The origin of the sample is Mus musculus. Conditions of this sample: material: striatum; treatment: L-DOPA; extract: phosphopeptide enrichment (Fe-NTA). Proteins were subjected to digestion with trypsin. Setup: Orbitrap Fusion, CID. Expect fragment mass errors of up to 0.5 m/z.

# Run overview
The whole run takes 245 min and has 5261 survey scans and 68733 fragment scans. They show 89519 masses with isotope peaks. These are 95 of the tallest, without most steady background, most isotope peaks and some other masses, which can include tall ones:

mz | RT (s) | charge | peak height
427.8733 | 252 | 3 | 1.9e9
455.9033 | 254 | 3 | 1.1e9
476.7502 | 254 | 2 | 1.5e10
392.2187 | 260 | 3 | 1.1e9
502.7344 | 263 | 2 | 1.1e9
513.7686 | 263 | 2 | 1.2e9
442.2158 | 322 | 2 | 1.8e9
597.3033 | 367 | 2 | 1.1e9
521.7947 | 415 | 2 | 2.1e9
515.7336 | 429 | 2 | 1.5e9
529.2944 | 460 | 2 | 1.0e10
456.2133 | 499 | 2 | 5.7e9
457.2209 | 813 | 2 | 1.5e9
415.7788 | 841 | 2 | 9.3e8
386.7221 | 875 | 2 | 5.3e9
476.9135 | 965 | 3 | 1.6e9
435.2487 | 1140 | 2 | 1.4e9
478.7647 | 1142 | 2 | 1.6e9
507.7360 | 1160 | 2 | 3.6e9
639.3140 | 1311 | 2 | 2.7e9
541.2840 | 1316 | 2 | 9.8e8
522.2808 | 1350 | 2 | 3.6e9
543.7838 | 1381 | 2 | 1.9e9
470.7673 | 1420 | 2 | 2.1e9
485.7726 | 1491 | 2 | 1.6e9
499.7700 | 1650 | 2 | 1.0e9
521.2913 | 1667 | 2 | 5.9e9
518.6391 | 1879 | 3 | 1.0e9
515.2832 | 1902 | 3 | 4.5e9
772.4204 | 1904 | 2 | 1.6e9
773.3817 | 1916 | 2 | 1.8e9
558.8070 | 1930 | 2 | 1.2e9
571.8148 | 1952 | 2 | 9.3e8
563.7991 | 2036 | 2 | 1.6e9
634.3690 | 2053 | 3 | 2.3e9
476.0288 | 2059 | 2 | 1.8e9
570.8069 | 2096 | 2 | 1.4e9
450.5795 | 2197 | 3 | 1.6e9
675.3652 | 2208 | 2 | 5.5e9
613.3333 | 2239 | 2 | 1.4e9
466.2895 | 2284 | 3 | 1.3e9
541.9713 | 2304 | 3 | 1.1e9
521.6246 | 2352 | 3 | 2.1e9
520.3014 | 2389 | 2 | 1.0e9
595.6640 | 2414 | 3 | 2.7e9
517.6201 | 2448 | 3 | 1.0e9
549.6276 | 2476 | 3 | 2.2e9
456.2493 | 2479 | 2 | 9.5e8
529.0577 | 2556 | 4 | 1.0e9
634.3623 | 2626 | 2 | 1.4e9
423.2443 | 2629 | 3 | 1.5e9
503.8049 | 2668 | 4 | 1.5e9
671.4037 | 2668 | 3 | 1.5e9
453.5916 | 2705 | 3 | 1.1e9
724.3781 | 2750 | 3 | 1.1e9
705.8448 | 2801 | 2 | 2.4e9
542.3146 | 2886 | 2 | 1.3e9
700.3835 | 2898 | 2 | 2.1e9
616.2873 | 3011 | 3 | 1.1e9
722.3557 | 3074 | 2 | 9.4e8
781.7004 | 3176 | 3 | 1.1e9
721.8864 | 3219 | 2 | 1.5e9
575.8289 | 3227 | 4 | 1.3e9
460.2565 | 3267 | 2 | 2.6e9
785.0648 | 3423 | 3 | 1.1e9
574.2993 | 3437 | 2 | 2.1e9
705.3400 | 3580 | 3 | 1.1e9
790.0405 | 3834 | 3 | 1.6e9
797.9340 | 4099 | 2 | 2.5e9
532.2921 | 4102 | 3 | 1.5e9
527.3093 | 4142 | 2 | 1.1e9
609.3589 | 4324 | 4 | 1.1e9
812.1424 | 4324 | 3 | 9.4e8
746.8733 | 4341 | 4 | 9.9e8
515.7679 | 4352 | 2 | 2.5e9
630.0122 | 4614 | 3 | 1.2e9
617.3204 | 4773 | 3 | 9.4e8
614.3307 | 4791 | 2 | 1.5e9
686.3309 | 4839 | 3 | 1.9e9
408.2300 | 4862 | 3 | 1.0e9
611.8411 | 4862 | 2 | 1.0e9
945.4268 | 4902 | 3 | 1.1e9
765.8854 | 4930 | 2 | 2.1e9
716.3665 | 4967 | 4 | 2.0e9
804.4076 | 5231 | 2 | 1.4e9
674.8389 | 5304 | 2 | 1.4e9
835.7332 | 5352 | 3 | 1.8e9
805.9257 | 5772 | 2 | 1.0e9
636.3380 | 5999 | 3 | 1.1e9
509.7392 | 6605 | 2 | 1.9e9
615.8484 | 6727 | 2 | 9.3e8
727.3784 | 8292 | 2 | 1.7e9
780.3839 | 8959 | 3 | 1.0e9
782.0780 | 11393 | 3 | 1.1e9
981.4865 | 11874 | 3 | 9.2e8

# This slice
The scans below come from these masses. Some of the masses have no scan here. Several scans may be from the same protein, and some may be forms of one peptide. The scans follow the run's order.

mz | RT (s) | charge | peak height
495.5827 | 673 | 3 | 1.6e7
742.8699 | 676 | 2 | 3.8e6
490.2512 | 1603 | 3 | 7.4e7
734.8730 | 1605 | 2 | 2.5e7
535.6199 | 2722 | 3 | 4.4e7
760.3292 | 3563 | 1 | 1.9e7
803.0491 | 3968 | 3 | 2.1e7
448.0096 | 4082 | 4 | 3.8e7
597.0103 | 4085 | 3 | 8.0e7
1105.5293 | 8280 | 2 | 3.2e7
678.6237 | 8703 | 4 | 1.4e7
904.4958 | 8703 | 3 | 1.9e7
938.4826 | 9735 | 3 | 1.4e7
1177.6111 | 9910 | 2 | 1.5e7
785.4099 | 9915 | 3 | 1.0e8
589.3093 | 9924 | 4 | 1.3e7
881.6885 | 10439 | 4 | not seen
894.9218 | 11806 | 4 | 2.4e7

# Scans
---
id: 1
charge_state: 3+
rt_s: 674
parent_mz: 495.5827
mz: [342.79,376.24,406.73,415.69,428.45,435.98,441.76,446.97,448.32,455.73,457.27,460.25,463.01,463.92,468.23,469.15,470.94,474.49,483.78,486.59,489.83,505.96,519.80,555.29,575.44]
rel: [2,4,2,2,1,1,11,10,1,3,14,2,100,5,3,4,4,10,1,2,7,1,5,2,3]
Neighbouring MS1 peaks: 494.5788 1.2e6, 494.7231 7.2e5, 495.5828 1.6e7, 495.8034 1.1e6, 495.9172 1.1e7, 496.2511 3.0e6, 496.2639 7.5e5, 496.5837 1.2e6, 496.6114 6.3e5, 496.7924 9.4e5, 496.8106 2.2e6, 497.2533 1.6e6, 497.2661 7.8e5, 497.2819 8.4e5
Putative peptide: (tmt)-THS(ph)M(ox)QQAK(tmt)
Posterior probability: 90%
Alternative assignments: (tmt)-T(ph)HSM(ox)QQAK(tmt) (5%)
These differ only in where the modification sits.
Annotation, assuming the first: 463.01 precursor-H3PO4+++, 519.80 b(6)++, 470.94 b(6)-H3PO4++, 376.24 y(1), 575.44 y(3), 455.73 b(5)++, 468.23 b(2), 460.25 y(6)-H3PO4++

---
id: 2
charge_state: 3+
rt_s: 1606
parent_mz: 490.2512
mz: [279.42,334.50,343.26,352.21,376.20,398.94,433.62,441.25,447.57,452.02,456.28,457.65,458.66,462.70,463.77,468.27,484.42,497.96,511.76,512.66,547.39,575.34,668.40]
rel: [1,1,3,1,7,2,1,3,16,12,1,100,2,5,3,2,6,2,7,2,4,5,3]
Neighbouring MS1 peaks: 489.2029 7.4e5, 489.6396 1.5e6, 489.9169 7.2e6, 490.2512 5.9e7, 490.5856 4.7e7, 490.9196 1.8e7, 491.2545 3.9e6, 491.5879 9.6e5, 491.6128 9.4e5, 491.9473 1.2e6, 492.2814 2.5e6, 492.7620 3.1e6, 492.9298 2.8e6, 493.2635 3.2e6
Compared with scan 1, this peptide measures about 15.99 Da lighter. Shared peaks include that scan's y(1) and y(3). Shifted by that mass, divided by the ion's charge: that scan's b(6)++ to 511.76.
Putative peptide: (tmt)-THS(ph)MQQAK(tmt)
Posterior probability: 85%
Alternative assignments: (tmt)-T(ph)HSMQQAK(tmt) (10%)
These differ only in where the modification sits.
Annotation, assuming the first: 457.65 precursor-H3PO4+++, 447.57 b(5)++ or y(2), 452.02 y(6)-H3PO4++, 511.76 b(6)++, 376.20 y(1), 484.42 precursor-H2O+++, 462.70 b(6)-H3PO4++, 575.34 y(3), 547.39 b(7)++, 668.40 b(4)-H3PO4

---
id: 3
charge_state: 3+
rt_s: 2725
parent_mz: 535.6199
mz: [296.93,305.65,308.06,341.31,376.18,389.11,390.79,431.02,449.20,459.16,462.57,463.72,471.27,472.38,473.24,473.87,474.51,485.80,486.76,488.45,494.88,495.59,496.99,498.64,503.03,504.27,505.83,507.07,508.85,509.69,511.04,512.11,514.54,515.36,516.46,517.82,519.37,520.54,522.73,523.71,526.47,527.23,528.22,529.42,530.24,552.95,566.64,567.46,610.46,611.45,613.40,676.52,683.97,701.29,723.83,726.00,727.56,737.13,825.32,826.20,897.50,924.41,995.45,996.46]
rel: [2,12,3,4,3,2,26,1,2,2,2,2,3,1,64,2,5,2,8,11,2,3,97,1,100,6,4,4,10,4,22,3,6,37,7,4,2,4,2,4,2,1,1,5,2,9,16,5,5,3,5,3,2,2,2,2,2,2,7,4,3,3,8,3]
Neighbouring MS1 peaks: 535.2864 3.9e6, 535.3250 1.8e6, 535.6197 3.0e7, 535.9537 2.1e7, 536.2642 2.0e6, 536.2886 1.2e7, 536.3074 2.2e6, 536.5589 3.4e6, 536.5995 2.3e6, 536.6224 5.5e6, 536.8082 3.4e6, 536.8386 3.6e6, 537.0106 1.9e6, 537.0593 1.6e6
Putative peptide: (tmt)-T(ph)TTPDVAHPK(tmt)
Posterior probability: 40%
Alternative assignments: (tmt)-TTT(ph)PDVAHPK(tmt) (35%); (tmt)-TT(ph)TPDVAHPK(tmt) (20%)
These differ only in where the modification sits.
Annotation, assuming the first: 503.03 precursor-H3PO4+++, 496.99 y(7)++, 473.24 y(2), 515.36 b(3)-H3PO4, 390.79 y(5)++, 566.64 b(9)-H3PO4++ or b(8)++, 305.65 y(3)++, 995.45 b(7), 825.32 b(5), 516.46 b(3)-H3PO4 M+1, 610.46 y(3), 613.40 b(3), 826.20 b(5) M+1, 517.82 b(8)-H3PO4++, 996.46 b(7) M+1, 897.50 b(7)-H3PO4, 924.41 b(6), 376.18 y(1), 611.45 y(3) M+1

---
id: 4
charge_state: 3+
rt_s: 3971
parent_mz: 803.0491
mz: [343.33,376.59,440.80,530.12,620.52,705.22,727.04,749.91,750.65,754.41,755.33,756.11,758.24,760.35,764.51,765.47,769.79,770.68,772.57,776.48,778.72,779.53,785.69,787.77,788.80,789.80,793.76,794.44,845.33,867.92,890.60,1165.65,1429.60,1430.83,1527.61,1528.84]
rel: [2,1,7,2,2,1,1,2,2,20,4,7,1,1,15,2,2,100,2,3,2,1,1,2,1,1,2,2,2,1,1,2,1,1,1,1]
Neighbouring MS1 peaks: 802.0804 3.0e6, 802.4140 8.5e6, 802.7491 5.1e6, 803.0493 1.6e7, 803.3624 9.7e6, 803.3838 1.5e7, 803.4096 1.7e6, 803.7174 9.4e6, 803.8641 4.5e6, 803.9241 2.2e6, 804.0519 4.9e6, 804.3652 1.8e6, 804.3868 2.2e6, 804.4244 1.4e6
Putative peptide: (tmt)-GYTS(ph)DSEVYTDHGRPGK(tmt)
Posterior probability: 60%
Alternative assignments: (tmt)-GYT(ph)SDSEVYTDHGRPGK(tmt) (20%); (tmt)-GYTSDS(ph)EVYTDHGRPGK(tmt) (5%); other (15%)
These differ only in where the modification sits.
Annotation, assuming the first: 770.68 precursor-H3PO4+++, 764.51 b(11)++, 440.80 y(6)++, 787.77 y(12)++, 620.52 b(4)-H3PO4, 845.33 y(13)++, 1429.60 b(11)-H3PO4, 1527.61 b(11)

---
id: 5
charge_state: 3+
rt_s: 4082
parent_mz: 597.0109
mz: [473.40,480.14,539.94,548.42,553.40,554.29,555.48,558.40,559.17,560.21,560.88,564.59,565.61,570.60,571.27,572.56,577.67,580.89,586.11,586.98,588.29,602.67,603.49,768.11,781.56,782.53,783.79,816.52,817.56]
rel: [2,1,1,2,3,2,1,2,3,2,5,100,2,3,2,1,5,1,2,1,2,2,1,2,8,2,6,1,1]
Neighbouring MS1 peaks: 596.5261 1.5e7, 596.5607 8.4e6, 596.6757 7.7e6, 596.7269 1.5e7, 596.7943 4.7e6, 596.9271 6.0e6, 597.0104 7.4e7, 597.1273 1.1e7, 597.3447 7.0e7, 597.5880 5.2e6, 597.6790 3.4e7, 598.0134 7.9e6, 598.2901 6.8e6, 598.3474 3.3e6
Putative peptide: (tmt)-RMS(ph)FQK(tmt)PK(tmt)
Posterior probability: 95%
Annotation: 564.59 precursor-H3PO4+++, 553.40 y(5)++

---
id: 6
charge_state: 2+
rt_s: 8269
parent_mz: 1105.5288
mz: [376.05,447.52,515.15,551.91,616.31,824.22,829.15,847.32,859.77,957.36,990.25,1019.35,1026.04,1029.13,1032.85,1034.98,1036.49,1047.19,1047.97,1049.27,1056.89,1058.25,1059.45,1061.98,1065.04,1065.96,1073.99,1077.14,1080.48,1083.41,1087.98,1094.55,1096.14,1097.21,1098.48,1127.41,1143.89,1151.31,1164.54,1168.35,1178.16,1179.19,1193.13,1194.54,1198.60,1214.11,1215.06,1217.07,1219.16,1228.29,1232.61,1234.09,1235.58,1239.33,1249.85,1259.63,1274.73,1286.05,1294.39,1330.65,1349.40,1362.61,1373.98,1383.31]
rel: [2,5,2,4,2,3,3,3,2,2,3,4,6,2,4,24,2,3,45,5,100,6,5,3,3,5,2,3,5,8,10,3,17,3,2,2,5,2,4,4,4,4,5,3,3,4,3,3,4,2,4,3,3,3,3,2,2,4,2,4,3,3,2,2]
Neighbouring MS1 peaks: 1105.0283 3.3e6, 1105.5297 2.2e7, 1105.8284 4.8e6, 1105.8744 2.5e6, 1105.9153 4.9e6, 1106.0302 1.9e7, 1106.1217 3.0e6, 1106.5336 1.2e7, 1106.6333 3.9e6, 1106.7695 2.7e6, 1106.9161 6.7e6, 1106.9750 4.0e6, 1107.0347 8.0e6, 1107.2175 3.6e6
Putative peptide: (tmt)-VVSS(ph)TSEEEEAFTEK(tmt)
Posterior probability: 20%
Alternative assignments: (tmt)-VVSSTS(ph)EEEEAFTEK(tmt) (15%); (tmt)-VVSST(ph)SEEEEAFTEK(tmt) (15%); (tmt)-VVSSTSEEEEAFT(ph)EK(tmt) (5%); other (45%)
These differ only in where the modification sits.
Annotation, assuming the first: 1056.89 precursor-H3PO4++, 1096.14 precursor-H2O++, 1194.54 y(8)-NH3

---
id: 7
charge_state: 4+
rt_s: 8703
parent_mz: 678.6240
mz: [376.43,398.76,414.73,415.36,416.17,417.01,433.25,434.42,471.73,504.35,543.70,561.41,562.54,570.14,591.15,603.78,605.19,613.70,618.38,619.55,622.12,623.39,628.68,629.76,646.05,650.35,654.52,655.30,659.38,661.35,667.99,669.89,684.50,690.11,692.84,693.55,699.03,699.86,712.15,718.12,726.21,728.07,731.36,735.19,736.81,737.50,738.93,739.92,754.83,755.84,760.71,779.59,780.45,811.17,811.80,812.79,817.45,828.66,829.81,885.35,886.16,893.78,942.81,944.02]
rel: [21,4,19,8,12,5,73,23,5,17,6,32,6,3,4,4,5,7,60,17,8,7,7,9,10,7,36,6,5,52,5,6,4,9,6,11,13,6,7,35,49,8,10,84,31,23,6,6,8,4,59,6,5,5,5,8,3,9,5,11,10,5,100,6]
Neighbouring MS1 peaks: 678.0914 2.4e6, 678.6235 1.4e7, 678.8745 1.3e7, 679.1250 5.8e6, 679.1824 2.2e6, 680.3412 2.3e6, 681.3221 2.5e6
Putative peptide: (tmt)-K(tmt)SQSVDIT(ph)APGFNPLGGAGK(tmt)
Posterior probability: 45%
Alternative assignments: (tmt)-K(tmt)SQS(ph)VDITAPGFNPLGGAGK(tmt) (40%); (tmt)-K(tmt)S(ph)QSVDITAPGFNPLGGAGK(tmt) (10%)
These differ only in where the modification sits.
Annotation, assuming the first: 942.81 b(13)++ or y(8), 433.25 y(2), 618.38 y(5), 654.52 precursor-H3PO4++++, 561.41 y(4), 434.42 y(2) M+1, 376.43 y(1), 414.73 y(7)++, 619.55 y(5) M+1, 504.35 y(3), 885.35 b(12)++, 731.36 y(6), 828.66 y(7), 650.35 b(8)-H3PO4++, 562.54 y(4) M+1, 893.78 b(13)-H3PO4++, 829.81 y(7) M+1

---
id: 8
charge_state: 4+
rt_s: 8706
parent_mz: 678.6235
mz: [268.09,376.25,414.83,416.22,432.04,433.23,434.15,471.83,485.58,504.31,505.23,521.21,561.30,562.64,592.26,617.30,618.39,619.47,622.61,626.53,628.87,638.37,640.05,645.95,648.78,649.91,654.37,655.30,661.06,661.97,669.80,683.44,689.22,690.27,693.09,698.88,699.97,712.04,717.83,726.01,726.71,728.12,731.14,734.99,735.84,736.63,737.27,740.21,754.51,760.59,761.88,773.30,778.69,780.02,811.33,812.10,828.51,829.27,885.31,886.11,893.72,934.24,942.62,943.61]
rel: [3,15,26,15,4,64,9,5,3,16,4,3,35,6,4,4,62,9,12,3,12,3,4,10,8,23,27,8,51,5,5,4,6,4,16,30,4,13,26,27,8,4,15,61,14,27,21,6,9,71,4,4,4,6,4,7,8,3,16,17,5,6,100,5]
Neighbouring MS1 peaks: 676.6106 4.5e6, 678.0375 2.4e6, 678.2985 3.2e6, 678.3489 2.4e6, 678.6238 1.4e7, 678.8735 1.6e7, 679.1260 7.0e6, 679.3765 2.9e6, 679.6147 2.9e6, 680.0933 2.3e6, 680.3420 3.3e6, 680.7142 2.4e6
Putative peptide: (tmt)-K(tmt)SQS(ph)VDITAPGFNPLGGAGK(tmt)
Posterior probability: 65%
Alternative assignments: (tmt)-K(tmt)S(ph)QSVDITAPGFNPLGGAGK(tmt) (30%)
These differ only in where the modification sits.
Annotation, assuming the first: 942.62 y(8) or b(13)++, 433.23 y(2), 618.39 y(5), 561.30 y(4), 654.37 precursor-H3PO4++++, 414.83 y(7)++, 504.31 y(3), 885.31 b(12)++, 416.22 y(2)-NH3, 376.25 y(1), 622.61 y(11)++, 434.15 y(2) M+1, 619.47 y(5) M+1, 828.51 y(7), 812.10 b(11)++, 893.72 b(13)-H3PO4++, 471.83 y(8)++, 592.26 b(6)++, 505.23 y(3) M+1

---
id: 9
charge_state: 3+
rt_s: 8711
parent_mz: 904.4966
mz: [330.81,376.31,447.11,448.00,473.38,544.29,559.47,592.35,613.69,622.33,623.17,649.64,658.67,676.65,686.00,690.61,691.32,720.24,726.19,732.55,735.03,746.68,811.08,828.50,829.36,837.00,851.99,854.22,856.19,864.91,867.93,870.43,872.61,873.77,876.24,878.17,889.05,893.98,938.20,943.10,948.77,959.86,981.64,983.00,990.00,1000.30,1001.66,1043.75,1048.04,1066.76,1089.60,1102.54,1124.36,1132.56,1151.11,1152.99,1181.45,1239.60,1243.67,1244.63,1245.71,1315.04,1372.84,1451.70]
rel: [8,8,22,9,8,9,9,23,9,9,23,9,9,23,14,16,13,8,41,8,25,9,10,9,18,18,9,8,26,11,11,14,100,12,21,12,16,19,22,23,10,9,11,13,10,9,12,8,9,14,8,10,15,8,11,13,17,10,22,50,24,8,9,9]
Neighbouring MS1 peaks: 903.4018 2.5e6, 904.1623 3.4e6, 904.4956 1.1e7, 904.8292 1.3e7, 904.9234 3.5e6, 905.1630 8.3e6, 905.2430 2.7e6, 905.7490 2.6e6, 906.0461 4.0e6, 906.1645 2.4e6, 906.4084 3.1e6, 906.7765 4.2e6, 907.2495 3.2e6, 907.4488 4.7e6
Putative peptide: (tmt)-K(tmt)SQS(ph)VDITAPGFNPLGGAGK(tmt)
Posterior probability: 45%
Alternative assignments: (tmt)-K(tmt)S(ph)QSVDITAPGFNPLGGAGK(tmt) (25%); (tmt)-K(tmt)SQSVDIT(ph)APGFNPLGGAGK(tmt) (20%)
These differ only in where the modification sits.
Annotation, assuming the first: 726.19 b(9)-H2O++, 592.35 b(6)++, 1243.67 y(11), 686.00 b(9)-H3PO4++, 1451.70 b(9)-NH3, 544.29 y(4)-NH3, 828.50 y(7), 559.47 a(1), 622.33 y(11)++, 1048.04 b(15)++, 376.31 y(1), 1089.60 y(9)

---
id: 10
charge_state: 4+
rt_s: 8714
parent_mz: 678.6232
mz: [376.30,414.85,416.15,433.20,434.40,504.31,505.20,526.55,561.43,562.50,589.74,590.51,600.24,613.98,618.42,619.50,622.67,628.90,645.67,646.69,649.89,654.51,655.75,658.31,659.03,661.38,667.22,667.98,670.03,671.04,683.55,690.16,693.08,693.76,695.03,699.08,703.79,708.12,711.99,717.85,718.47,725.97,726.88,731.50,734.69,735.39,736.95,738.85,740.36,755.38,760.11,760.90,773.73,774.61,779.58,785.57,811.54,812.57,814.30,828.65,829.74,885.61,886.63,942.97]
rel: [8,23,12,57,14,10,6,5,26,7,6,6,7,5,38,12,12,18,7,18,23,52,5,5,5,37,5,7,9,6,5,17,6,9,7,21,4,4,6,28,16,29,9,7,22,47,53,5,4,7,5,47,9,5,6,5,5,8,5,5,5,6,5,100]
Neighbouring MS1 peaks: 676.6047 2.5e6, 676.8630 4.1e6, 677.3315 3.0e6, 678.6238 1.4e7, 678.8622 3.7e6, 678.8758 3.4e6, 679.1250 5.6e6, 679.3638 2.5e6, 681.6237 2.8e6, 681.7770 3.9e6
Putative peptide: (tmt)-K(tmt)SQSVDIT(ph)APGFNPLGGAGK(tmt)
Posterior probability: 60%
Alternative assignments: (tmt)-K(tmt)SQS(ph)VDITAPGFNPLGGAGK(tmt) (30%); (tmt)-K(tmt)S(ph)QSVDITAPGFNPLGGAGK(tmt) (10%)
These differ only in where the modification sits.
Annotation, assuming the first: 942.97 b(13)++, 433.20 y(2), 654.51 precursor-H3PO4++++, 735.39 b(9)++, 618.42 y(5), 561.43 y(4), 414.85 y(7)++, 734.69 b(10)-H3PO4++, 434.40 y(2) M+1, 622.67 y(11)++, 619.50 y(5) M+1, 504.31 y(3), 376.30 y(1), 731.50 y(6), 562.50 y(4) M+1, 885.61 b(12)++, 785.57 b(3)-NH3, 828.65 y(7)

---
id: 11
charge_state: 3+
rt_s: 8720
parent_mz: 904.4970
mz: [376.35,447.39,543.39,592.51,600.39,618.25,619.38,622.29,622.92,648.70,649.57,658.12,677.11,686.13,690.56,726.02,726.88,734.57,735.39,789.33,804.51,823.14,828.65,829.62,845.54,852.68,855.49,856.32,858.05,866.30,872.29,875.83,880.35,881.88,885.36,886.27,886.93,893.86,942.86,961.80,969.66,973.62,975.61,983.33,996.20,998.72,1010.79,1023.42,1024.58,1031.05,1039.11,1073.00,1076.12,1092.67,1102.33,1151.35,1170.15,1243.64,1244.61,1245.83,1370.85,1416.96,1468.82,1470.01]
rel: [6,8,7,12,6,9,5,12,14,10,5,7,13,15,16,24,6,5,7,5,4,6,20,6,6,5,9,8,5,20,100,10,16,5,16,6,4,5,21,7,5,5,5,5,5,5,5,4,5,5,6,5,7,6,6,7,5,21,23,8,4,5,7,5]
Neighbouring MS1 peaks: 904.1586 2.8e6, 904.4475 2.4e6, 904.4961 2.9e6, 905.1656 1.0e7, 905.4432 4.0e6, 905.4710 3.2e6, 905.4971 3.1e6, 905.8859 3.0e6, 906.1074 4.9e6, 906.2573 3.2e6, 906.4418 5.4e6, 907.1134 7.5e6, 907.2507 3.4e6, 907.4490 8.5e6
Putative peptide: (tmt)-K(tmt)SQS(ph)VDITAPGFNPLGGAGK(tmt)
Posterior probability: 60%
Alternative assignments: (tmt)-K(tmt)S(ph)QSVDITAPGFNPLGGAGK(tmt) (40%)
These differ only in where the modification sits.
Annotation, assuming the first: 726.02 b(9)-H2O++, 1243.64 y(11), 942.86 b(13)++ or y(8), 828.65 y(7), 885.36 b(12)++, 690.56 b(8)-H2O++, 686.13 b(9)-H3PO4++, 622.29 y(11)++, 592.51 b(6)++, 618.25 y(5), 658.12 y(12)++, 1076.12 b(16)++, 1468.82 b(9), 376.35 y(1), 829.62 y(7) M+1, 998.72 b(15)-H3PO4++, 969.66 b(4), 893.86 b(13)-H3PO4++, 1470.01 b(9) M+1, 734.57 b(10)-H3PO4++, 1370.85 b(9)-H3PO4

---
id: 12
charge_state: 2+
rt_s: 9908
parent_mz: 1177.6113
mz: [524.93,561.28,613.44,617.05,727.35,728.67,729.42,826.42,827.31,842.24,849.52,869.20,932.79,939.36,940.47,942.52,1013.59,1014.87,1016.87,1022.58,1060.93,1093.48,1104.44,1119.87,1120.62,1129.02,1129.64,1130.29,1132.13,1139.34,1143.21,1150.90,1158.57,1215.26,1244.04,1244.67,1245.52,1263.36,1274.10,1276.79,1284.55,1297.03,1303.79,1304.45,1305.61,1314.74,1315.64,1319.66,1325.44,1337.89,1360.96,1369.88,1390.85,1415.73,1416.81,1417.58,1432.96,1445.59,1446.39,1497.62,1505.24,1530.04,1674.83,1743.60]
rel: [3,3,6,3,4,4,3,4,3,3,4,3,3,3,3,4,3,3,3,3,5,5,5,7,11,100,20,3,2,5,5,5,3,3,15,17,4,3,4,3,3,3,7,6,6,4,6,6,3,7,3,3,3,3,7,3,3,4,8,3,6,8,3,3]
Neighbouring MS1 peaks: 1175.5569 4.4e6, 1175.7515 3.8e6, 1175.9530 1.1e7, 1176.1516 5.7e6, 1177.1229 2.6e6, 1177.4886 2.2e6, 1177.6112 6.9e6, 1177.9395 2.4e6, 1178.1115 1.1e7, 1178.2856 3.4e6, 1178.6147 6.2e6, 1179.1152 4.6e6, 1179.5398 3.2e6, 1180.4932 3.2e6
Putative peptide: (tmt)-S(ph)QSVDITAPGFNPLGGAGK(tmt)
Posterior probability: 50%
Alternative assignments: (tmt)-SQS(ph)VDITAPGFNPLGGAGK(tmt) (40%)
These differ only in where the modification sits.
Annotation, assuming the first: 1129.02 precursor-H3PO4++, 1129.64 y(10)-NH3, 1244.04 y(11), 613.44 b(4)-H3PO4, 1093.48 b(8)-H2O, 826.42 b(5), 1415.73 y(13), 561.28 y(4), 1013.59 b(8)-H3PO4, 1022.58 b(7)-H2O, 939.36 b(6)

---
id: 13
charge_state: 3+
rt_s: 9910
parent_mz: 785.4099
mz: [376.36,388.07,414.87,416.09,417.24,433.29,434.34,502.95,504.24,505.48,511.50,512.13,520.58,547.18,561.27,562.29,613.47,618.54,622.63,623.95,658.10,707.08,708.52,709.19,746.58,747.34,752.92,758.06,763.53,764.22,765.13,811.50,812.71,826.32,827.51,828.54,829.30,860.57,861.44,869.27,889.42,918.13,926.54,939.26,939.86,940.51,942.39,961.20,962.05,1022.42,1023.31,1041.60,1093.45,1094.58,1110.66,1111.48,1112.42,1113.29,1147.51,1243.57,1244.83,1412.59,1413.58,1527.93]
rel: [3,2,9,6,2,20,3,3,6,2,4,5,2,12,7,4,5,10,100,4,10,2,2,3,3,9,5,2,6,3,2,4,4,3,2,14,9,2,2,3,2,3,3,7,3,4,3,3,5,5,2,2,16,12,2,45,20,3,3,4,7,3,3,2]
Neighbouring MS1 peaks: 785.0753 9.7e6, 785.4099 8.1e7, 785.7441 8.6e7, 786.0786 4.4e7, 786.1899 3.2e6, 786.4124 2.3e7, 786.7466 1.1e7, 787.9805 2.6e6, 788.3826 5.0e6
Putative peptide: (tmt)-SQS(ph)VDITAPGFNPLGGAGK(tmt)
Posterior probability: 70%
Alternative assignments: (tmt)-S(ph)QSVDITAPGFNPLGGAGK(tmt) (30%)
These differ only in where the modification sits.
Annotation, assuming the first: 622.63 y(11)++, 1111.48 b(8), 433.29 y(2), 1112.42 b(8) M+1, 1093.45 b(8)-H2O, 828.54 y(7), 1094.58 b(8)-H2O M+1, 618.54 y(5), 658.10 y(12)++ or b(11)-H3PO4++, 414.87 y(7)++, 939.26 b(6), 561.27 y(4), 763.53 b(13)-H3PO4++, 504.24 y(3), 1022.42 b(7)-H2O, 1243.57 y(11), 811.50 y(7)-NH3, 376.36 y(1), 826.32 b(5), 1412.59 b(11), 434.34 y(2) M+1, 1413.58 b(11) M+1, 1110.66 b(9)-H3PO4, 1023.31 b(7)-H2O M+1

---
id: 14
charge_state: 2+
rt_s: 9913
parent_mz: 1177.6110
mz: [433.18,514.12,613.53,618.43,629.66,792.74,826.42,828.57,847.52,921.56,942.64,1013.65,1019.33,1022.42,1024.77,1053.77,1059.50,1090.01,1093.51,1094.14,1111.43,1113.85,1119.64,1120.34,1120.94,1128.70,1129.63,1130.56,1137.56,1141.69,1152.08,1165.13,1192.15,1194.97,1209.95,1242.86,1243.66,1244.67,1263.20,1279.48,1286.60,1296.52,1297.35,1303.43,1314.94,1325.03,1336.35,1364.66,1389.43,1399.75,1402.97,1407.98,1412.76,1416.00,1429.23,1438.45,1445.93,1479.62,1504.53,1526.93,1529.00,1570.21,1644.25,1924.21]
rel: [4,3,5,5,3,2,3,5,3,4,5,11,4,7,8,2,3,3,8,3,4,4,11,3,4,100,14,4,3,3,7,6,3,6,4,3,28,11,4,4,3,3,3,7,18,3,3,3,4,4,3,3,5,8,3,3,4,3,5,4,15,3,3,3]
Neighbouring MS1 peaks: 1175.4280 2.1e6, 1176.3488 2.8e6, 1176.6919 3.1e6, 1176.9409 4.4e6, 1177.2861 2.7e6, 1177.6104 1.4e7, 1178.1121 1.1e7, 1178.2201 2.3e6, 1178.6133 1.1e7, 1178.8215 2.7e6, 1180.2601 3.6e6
Putative peptide: (tmt)-SQS(ph)VDITAPGFNPLGGAGK(tmt)
Posterior probability: 50%
Alternative assignments: (tmt)-S(ph)QSVDITAPGFNPLGGAGK(tmt) (45%)
These differ only in where the modification sits.
Annotation, assuming the first: 1128.70 precursor-H3PO4++, 1243.66 y(11), 1314.94 y(12), 1529.00 y(14), 1244.67 y(11) M+1, 1013.65 b(8)-H3PO4, 1416.00 y(13), 1093.51 b(8)-H2O, 828.57 y(7), 613.53 b(4)-H3PO4, 618.43 y(5), 1412.76 b(11), 1526.93 b(12), 921.56 b(6)-H2O, 826.42 b(5)

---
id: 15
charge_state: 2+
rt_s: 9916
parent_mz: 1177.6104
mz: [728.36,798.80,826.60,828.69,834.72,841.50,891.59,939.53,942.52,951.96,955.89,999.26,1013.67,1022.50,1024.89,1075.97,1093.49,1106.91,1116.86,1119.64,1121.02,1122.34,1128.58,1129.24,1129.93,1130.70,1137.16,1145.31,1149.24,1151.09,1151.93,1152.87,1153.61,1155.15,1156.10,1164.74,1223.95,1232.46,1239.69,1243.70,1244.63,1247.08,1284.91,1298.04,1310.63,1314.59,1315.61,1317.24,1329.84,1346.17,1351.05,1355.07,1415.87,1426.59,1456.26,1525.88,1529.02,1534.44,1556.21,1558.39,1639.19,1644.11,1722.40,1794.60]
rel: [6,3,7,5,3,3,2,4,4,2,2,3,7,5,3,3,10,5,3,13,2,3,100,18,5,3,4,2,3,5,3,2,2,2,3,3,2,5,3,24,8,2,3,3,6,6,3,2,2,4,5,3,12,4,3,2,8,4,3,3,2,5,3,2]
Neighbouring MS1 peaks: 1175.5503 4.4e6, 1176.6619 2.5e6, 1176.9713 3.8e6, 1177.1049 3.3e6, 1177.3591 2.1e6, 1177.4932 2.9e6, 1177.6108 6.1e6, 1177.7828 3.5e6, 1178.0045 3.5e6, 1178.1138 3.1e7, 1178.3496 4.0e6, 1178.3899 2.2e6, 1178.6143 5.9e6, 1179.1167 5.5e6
Putative peptide: (tmt)-S(ph)QSVDITAPGFNPLGGAGK(tmt)
Posterior probability: 55%
Alternative assignments: (tmt)-SQS(ph)VDITAPGFNPLGGAGK(tmt) (45%)
These differ only in where the modification sits.
Annotation, assuming the first: 1128.58 precursor-H3PO4++, 1243.70 y(11), 1415.87 y(13), 1093.49 b(8)-H2O, 1244.63 y(11) M+1, 1529.02 y(14), 1013.67 b(8)-H3PO4, 826.60 b(5), 728.36 b(5)-H3PO4, 1022.50 b(7)-H2O, 1644.11 y(15), 828.69 y(7), 939.53 b(6), 841.50 b(6)-H3PO4, 1525.88 b(13)-H3PO4

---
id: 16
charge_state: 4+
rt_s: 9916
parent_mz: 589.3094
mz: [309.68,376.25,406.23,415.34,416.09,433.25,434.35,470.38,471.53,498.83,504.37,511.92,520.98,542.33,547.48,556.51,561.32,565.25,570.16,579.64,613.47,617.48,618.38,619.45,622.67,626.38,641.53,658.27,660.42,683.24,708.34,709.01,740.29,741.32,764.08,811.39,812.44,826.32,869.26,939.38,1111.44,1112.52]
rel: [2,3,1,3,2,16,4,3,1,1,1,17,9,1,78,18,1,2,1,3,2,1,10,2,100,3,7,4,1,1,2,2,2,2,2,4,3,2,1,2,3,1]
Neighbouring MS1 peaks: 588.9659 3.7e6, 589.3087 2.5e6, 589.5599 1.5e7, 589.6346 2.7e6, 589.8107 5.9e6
Putative peptide: (tmt)-SQS(ph)VDITAPGFNPLGGAGK(tmt)
Posterior probability: 65%
Alternative assignments: (tmt)-S(ph)QSVDITAPGFNPLGGAGK(tmt) (30%)
These differ only in where the modification sits.
Annotation, assuming the first: 622.67 y(11)++, 511.92 b(7)-H2O++, 433.25 y(2), 618.38 y(5), 520.98 b(7)++, 811.39 y(7)-NH3, 434.35 y(2) M+1, 376.25 y(1), 1111.44 b(8), 708.34 y(13)++, 619.45 y(5) M+1, 1112.52 b(8) M+1

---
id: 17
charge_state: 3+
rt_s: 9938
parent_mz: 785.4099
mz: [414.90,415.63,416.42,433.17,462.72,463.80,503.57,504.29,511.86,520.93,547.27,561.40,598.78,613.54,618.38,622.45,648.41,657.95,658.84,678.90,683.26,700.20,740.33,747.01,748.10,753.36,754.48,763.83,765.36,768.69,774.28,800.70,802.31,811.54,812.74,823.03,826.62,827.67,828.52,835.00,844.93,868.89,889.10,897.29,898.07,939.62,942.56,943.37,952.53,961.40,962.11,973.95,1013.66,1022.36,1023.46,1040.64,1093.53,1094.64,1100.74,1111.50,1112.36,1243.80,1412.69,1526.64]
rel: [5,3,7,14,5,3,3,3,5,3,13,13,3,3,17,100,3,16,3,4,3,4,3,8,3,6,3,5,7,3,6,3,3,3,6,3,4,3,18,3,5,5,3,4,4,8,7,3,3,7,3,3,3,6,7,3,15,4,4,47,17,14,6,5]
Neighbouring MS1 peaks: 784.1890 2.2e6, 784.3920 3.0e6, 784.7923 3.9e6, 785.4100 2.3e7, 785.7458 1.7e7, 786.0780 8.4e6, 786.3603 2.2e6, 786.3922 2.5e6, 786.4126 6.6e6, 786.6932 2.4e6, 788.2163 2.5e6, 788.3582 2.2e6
Putative peptide: (tmt)-SQS(ph)VDITAPGFNPLGGAGK(tmt)
Posterior probability: 75%
Alternative assignments: (tmt)-S(ph)QSVDITAPGFNPLGGAGK(tmt) (25%)
These differ only in where the modification sits.
Annotation, assuming the first: 622.45 y(11)++, 1111.50 b(8), 828.52 y(7), 1112.36 b(8) M+1, 618.38 y(5), 657.95 y(12)++ or b(11)-H3PO4++, 1093.53 b(8)-H2O, 433.17 y(2), 1243.80 y(11), 561.40 y(4), 547.27 b(8)-H2O++ or b(14)-H3PO4+++, 939.62 b(6), 1023.46 b(7)-NH3, 1412.69 b(11), 1526.64 b(12), 868.89 b(14)++, 1094.64 b(8)-H2O M+1, 811.54 y(7)-NH3, 504.29 y(3), 1040.64 b(7)

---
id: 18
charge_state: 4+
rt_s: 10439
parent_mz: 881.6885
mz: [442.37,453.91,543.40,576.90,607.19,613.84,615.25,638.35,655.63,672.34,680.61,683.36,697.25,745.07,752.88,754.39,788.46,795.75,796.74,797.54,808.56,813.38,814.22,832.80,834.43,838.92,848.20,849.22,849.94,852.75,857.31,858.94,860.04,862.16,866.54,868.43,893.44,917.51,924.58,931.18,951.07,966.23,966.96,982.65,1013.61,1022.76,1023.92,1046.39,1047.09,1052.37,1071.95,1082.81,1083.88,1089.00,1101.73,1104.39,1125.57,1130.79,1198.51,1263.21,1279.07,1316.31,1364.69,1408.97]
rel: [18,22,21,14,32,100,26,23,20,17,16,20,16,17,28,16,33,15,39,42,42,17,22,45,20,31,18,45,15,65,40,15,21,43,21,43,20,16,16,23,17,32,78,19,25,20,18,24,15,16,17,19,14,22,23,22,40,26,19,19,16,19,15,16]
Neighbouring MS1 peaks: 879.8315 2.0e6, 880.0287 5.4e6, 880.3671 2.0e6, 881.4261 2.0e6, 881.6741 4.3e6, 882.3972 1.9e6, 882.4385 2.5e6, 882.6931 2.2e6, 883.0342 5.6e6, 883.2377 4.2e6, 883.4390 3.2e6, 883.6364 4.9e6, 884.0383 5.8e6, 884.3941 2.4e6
Putative peptide: (tmt)-IPENLTETT(ph)PIAELTWELEGGNDPMSK(tmt)
Posterior probability: 30%
Alternative assignments: (tmt)-IPENLTETTPIAELTWELEGGNDPMS(ph)K(tmt) (15%); (tmt)-IPENLT(ph)ETTPIAELTWELEGGNDPMSK(tmt) (5%); (tmt)-IPENLTET(ph)TPIAELTWELEGGNDPMSK(tmt) (5%); other (45%)
These differ only in where the modification sits.
Annotation, assuming the first: 966.96 b(15)++, 857.31 precursor-H3PO4++++, 796.74 y(12)++ or b(5), 860.04 b(13)++, 683.36 b(4), 1364.69 y(22)++

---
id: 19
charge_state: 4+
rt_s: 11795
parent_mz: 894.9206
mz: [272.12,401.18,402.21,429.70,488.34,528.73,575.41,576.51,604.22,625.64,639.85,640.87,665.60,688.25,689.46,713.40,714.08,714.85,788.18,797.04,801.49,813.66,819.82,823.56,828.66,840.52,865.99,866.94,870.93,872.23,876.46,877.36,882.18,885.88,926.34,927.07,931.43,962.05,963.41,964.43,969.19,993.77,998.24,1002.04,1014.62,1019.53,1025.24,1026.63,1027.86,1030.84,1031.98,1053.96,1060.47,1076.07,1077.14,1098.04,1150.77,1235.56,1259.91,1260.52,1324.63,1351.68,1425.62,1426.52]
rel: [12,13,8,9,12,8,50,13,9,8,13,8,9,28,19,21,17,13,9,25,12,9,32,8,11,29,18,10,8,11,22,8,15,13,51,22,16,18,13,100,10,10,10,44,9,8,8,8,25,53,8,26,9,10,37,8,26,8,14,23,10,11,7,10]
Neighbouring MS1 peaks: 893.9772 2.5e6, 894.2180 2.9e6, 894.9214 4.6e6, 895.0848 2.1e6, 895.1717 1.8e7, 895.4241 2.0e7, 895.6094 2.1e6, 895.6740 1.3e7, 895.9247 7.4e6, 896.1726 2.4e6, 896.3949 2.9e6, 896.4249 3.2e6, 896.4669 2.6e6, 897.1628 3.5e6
Putative peptide: (tmt)-STEESLSEDAFTESELS(ph)PIREELLSSEPR
Posterior probability: 80%
Alternative assignments: (tmt)-STEESLSEDAFTES(ph)ELSPIREELLSSEPR (10%); (tmt)-STEESLSEDAFT(ph)ESELSPIREELLSSEPR (5%)
These differ only in where the modification sits.
Annotation, assuming the first: 575.41 y(5), 688.25 y(6), 1053.96 y(27)+++, 1027.86 b(17)-H3PO4++ or y(18)-H3PO4++, 797.04 y(13)++, 1260.52 b(10)-H2O, 876.46 b(6), 713.40 y(12)++ or b(11)++, 1259.91 b(20)++, 401.18 y(3), 963.41 b(7), 576.51 y(5) M+1, 272.12 y(2), 488.34 y(4), 801.49 y(7), 872.23 b(14)++ or y(22)+++, 1076.07 b(18)-H3PO4++, 877.36 b(6) M+1

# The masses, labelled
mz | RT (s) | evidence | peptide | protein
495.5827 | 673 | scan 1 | (tmt)-THS(ph)M(ox)QQAK(tmt) (site uncertain) | Oxr1
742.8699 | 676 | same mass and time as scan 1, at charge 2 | (tmt)-THS(ph)M(ox)QQAK(tmt) (site uncertain) | Oxr1
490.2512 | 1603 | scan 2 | (tmt)-THS(ph)MQQAK(tmt) (site uncertain) | Oxr1
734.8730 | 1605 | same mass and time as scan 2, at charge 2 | (tmt)-THS(ph)MQQAK(tmt) (site uncertain) | Oxr1
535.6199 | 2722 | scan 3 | (tmt)-T(ph)TTPDVAHPK(tmt) (site uncertain) | Oxr1
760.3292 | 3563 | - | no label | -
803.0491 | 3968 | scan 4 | (tmt)-GYTS(ph)DSEVYTDHGRPGK(tmt) (site uncertain) | Gbf1
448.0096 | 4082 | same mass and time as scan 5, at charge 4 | (tmt)-RMS(ph)FQK(tmt)PK(tmt) | Oxr1
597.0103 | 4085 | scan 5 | (tmt)-RMS(ph)FQK(tmt)PK(tmt) | Oxr1
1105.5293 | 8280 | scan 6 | (tmt)-VVSS(ph)TSEEEEAFTEK(tmt) (only a guess) | Oxr1, if the peptide is right
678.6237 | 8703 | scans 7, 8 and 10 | (tmt)-K(tmt)SQS(ph)VDITAPGFNPLGGAGK(tmt) (site uncertain) | Oxr1
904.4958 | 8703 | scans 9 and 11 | (tmt)-K(tmt)SQS(ph)VDITAPGFNPLGGAGK(tmt) (site uncertain) | Oxr1
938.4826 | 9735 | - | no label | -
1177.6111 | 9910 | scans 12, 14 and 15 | (tmt)-S(ph)QSVDITAPGFNPLGGAGK(tmt) (site uncertain) | Oxr1
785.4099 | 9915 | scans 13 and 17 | (tmt)-SQS(ph)VDITAPGFNPLGGAGK(tmt) (site uncertain) | Oxr1
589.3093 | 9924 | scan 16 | (tmt)-SQS(ph)VDITAPGFNPLGGAGK(tmt) (site uncertain) | Oxr1
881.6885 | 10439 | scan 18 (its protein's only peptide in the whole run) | (tmt)-IPENLTETT(ph)PIAELTWELEGGNDPMSK(tmt) (only a guess) | Nol8, if the peptide is right (rests on one peptide)
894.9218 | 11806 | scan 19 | (tmt)-STEESLSEDAFTESELS(ph)PIREELLSSEPR (site uncertain) | Oxr1

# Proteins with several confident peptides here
- Scans 1, 2, 3, 5, 7, 8, 9, 10, 11, 12, 13, 14, 15, 16, 17 and 19: 6 peptides of Oxidation resistance protein 1 (Oxr1, Q4KMM3). These scans cover residues 12-31, 88-95, 174-183, 330-358 and 501-508 of its 866 residues. Scan 6 may belong here too.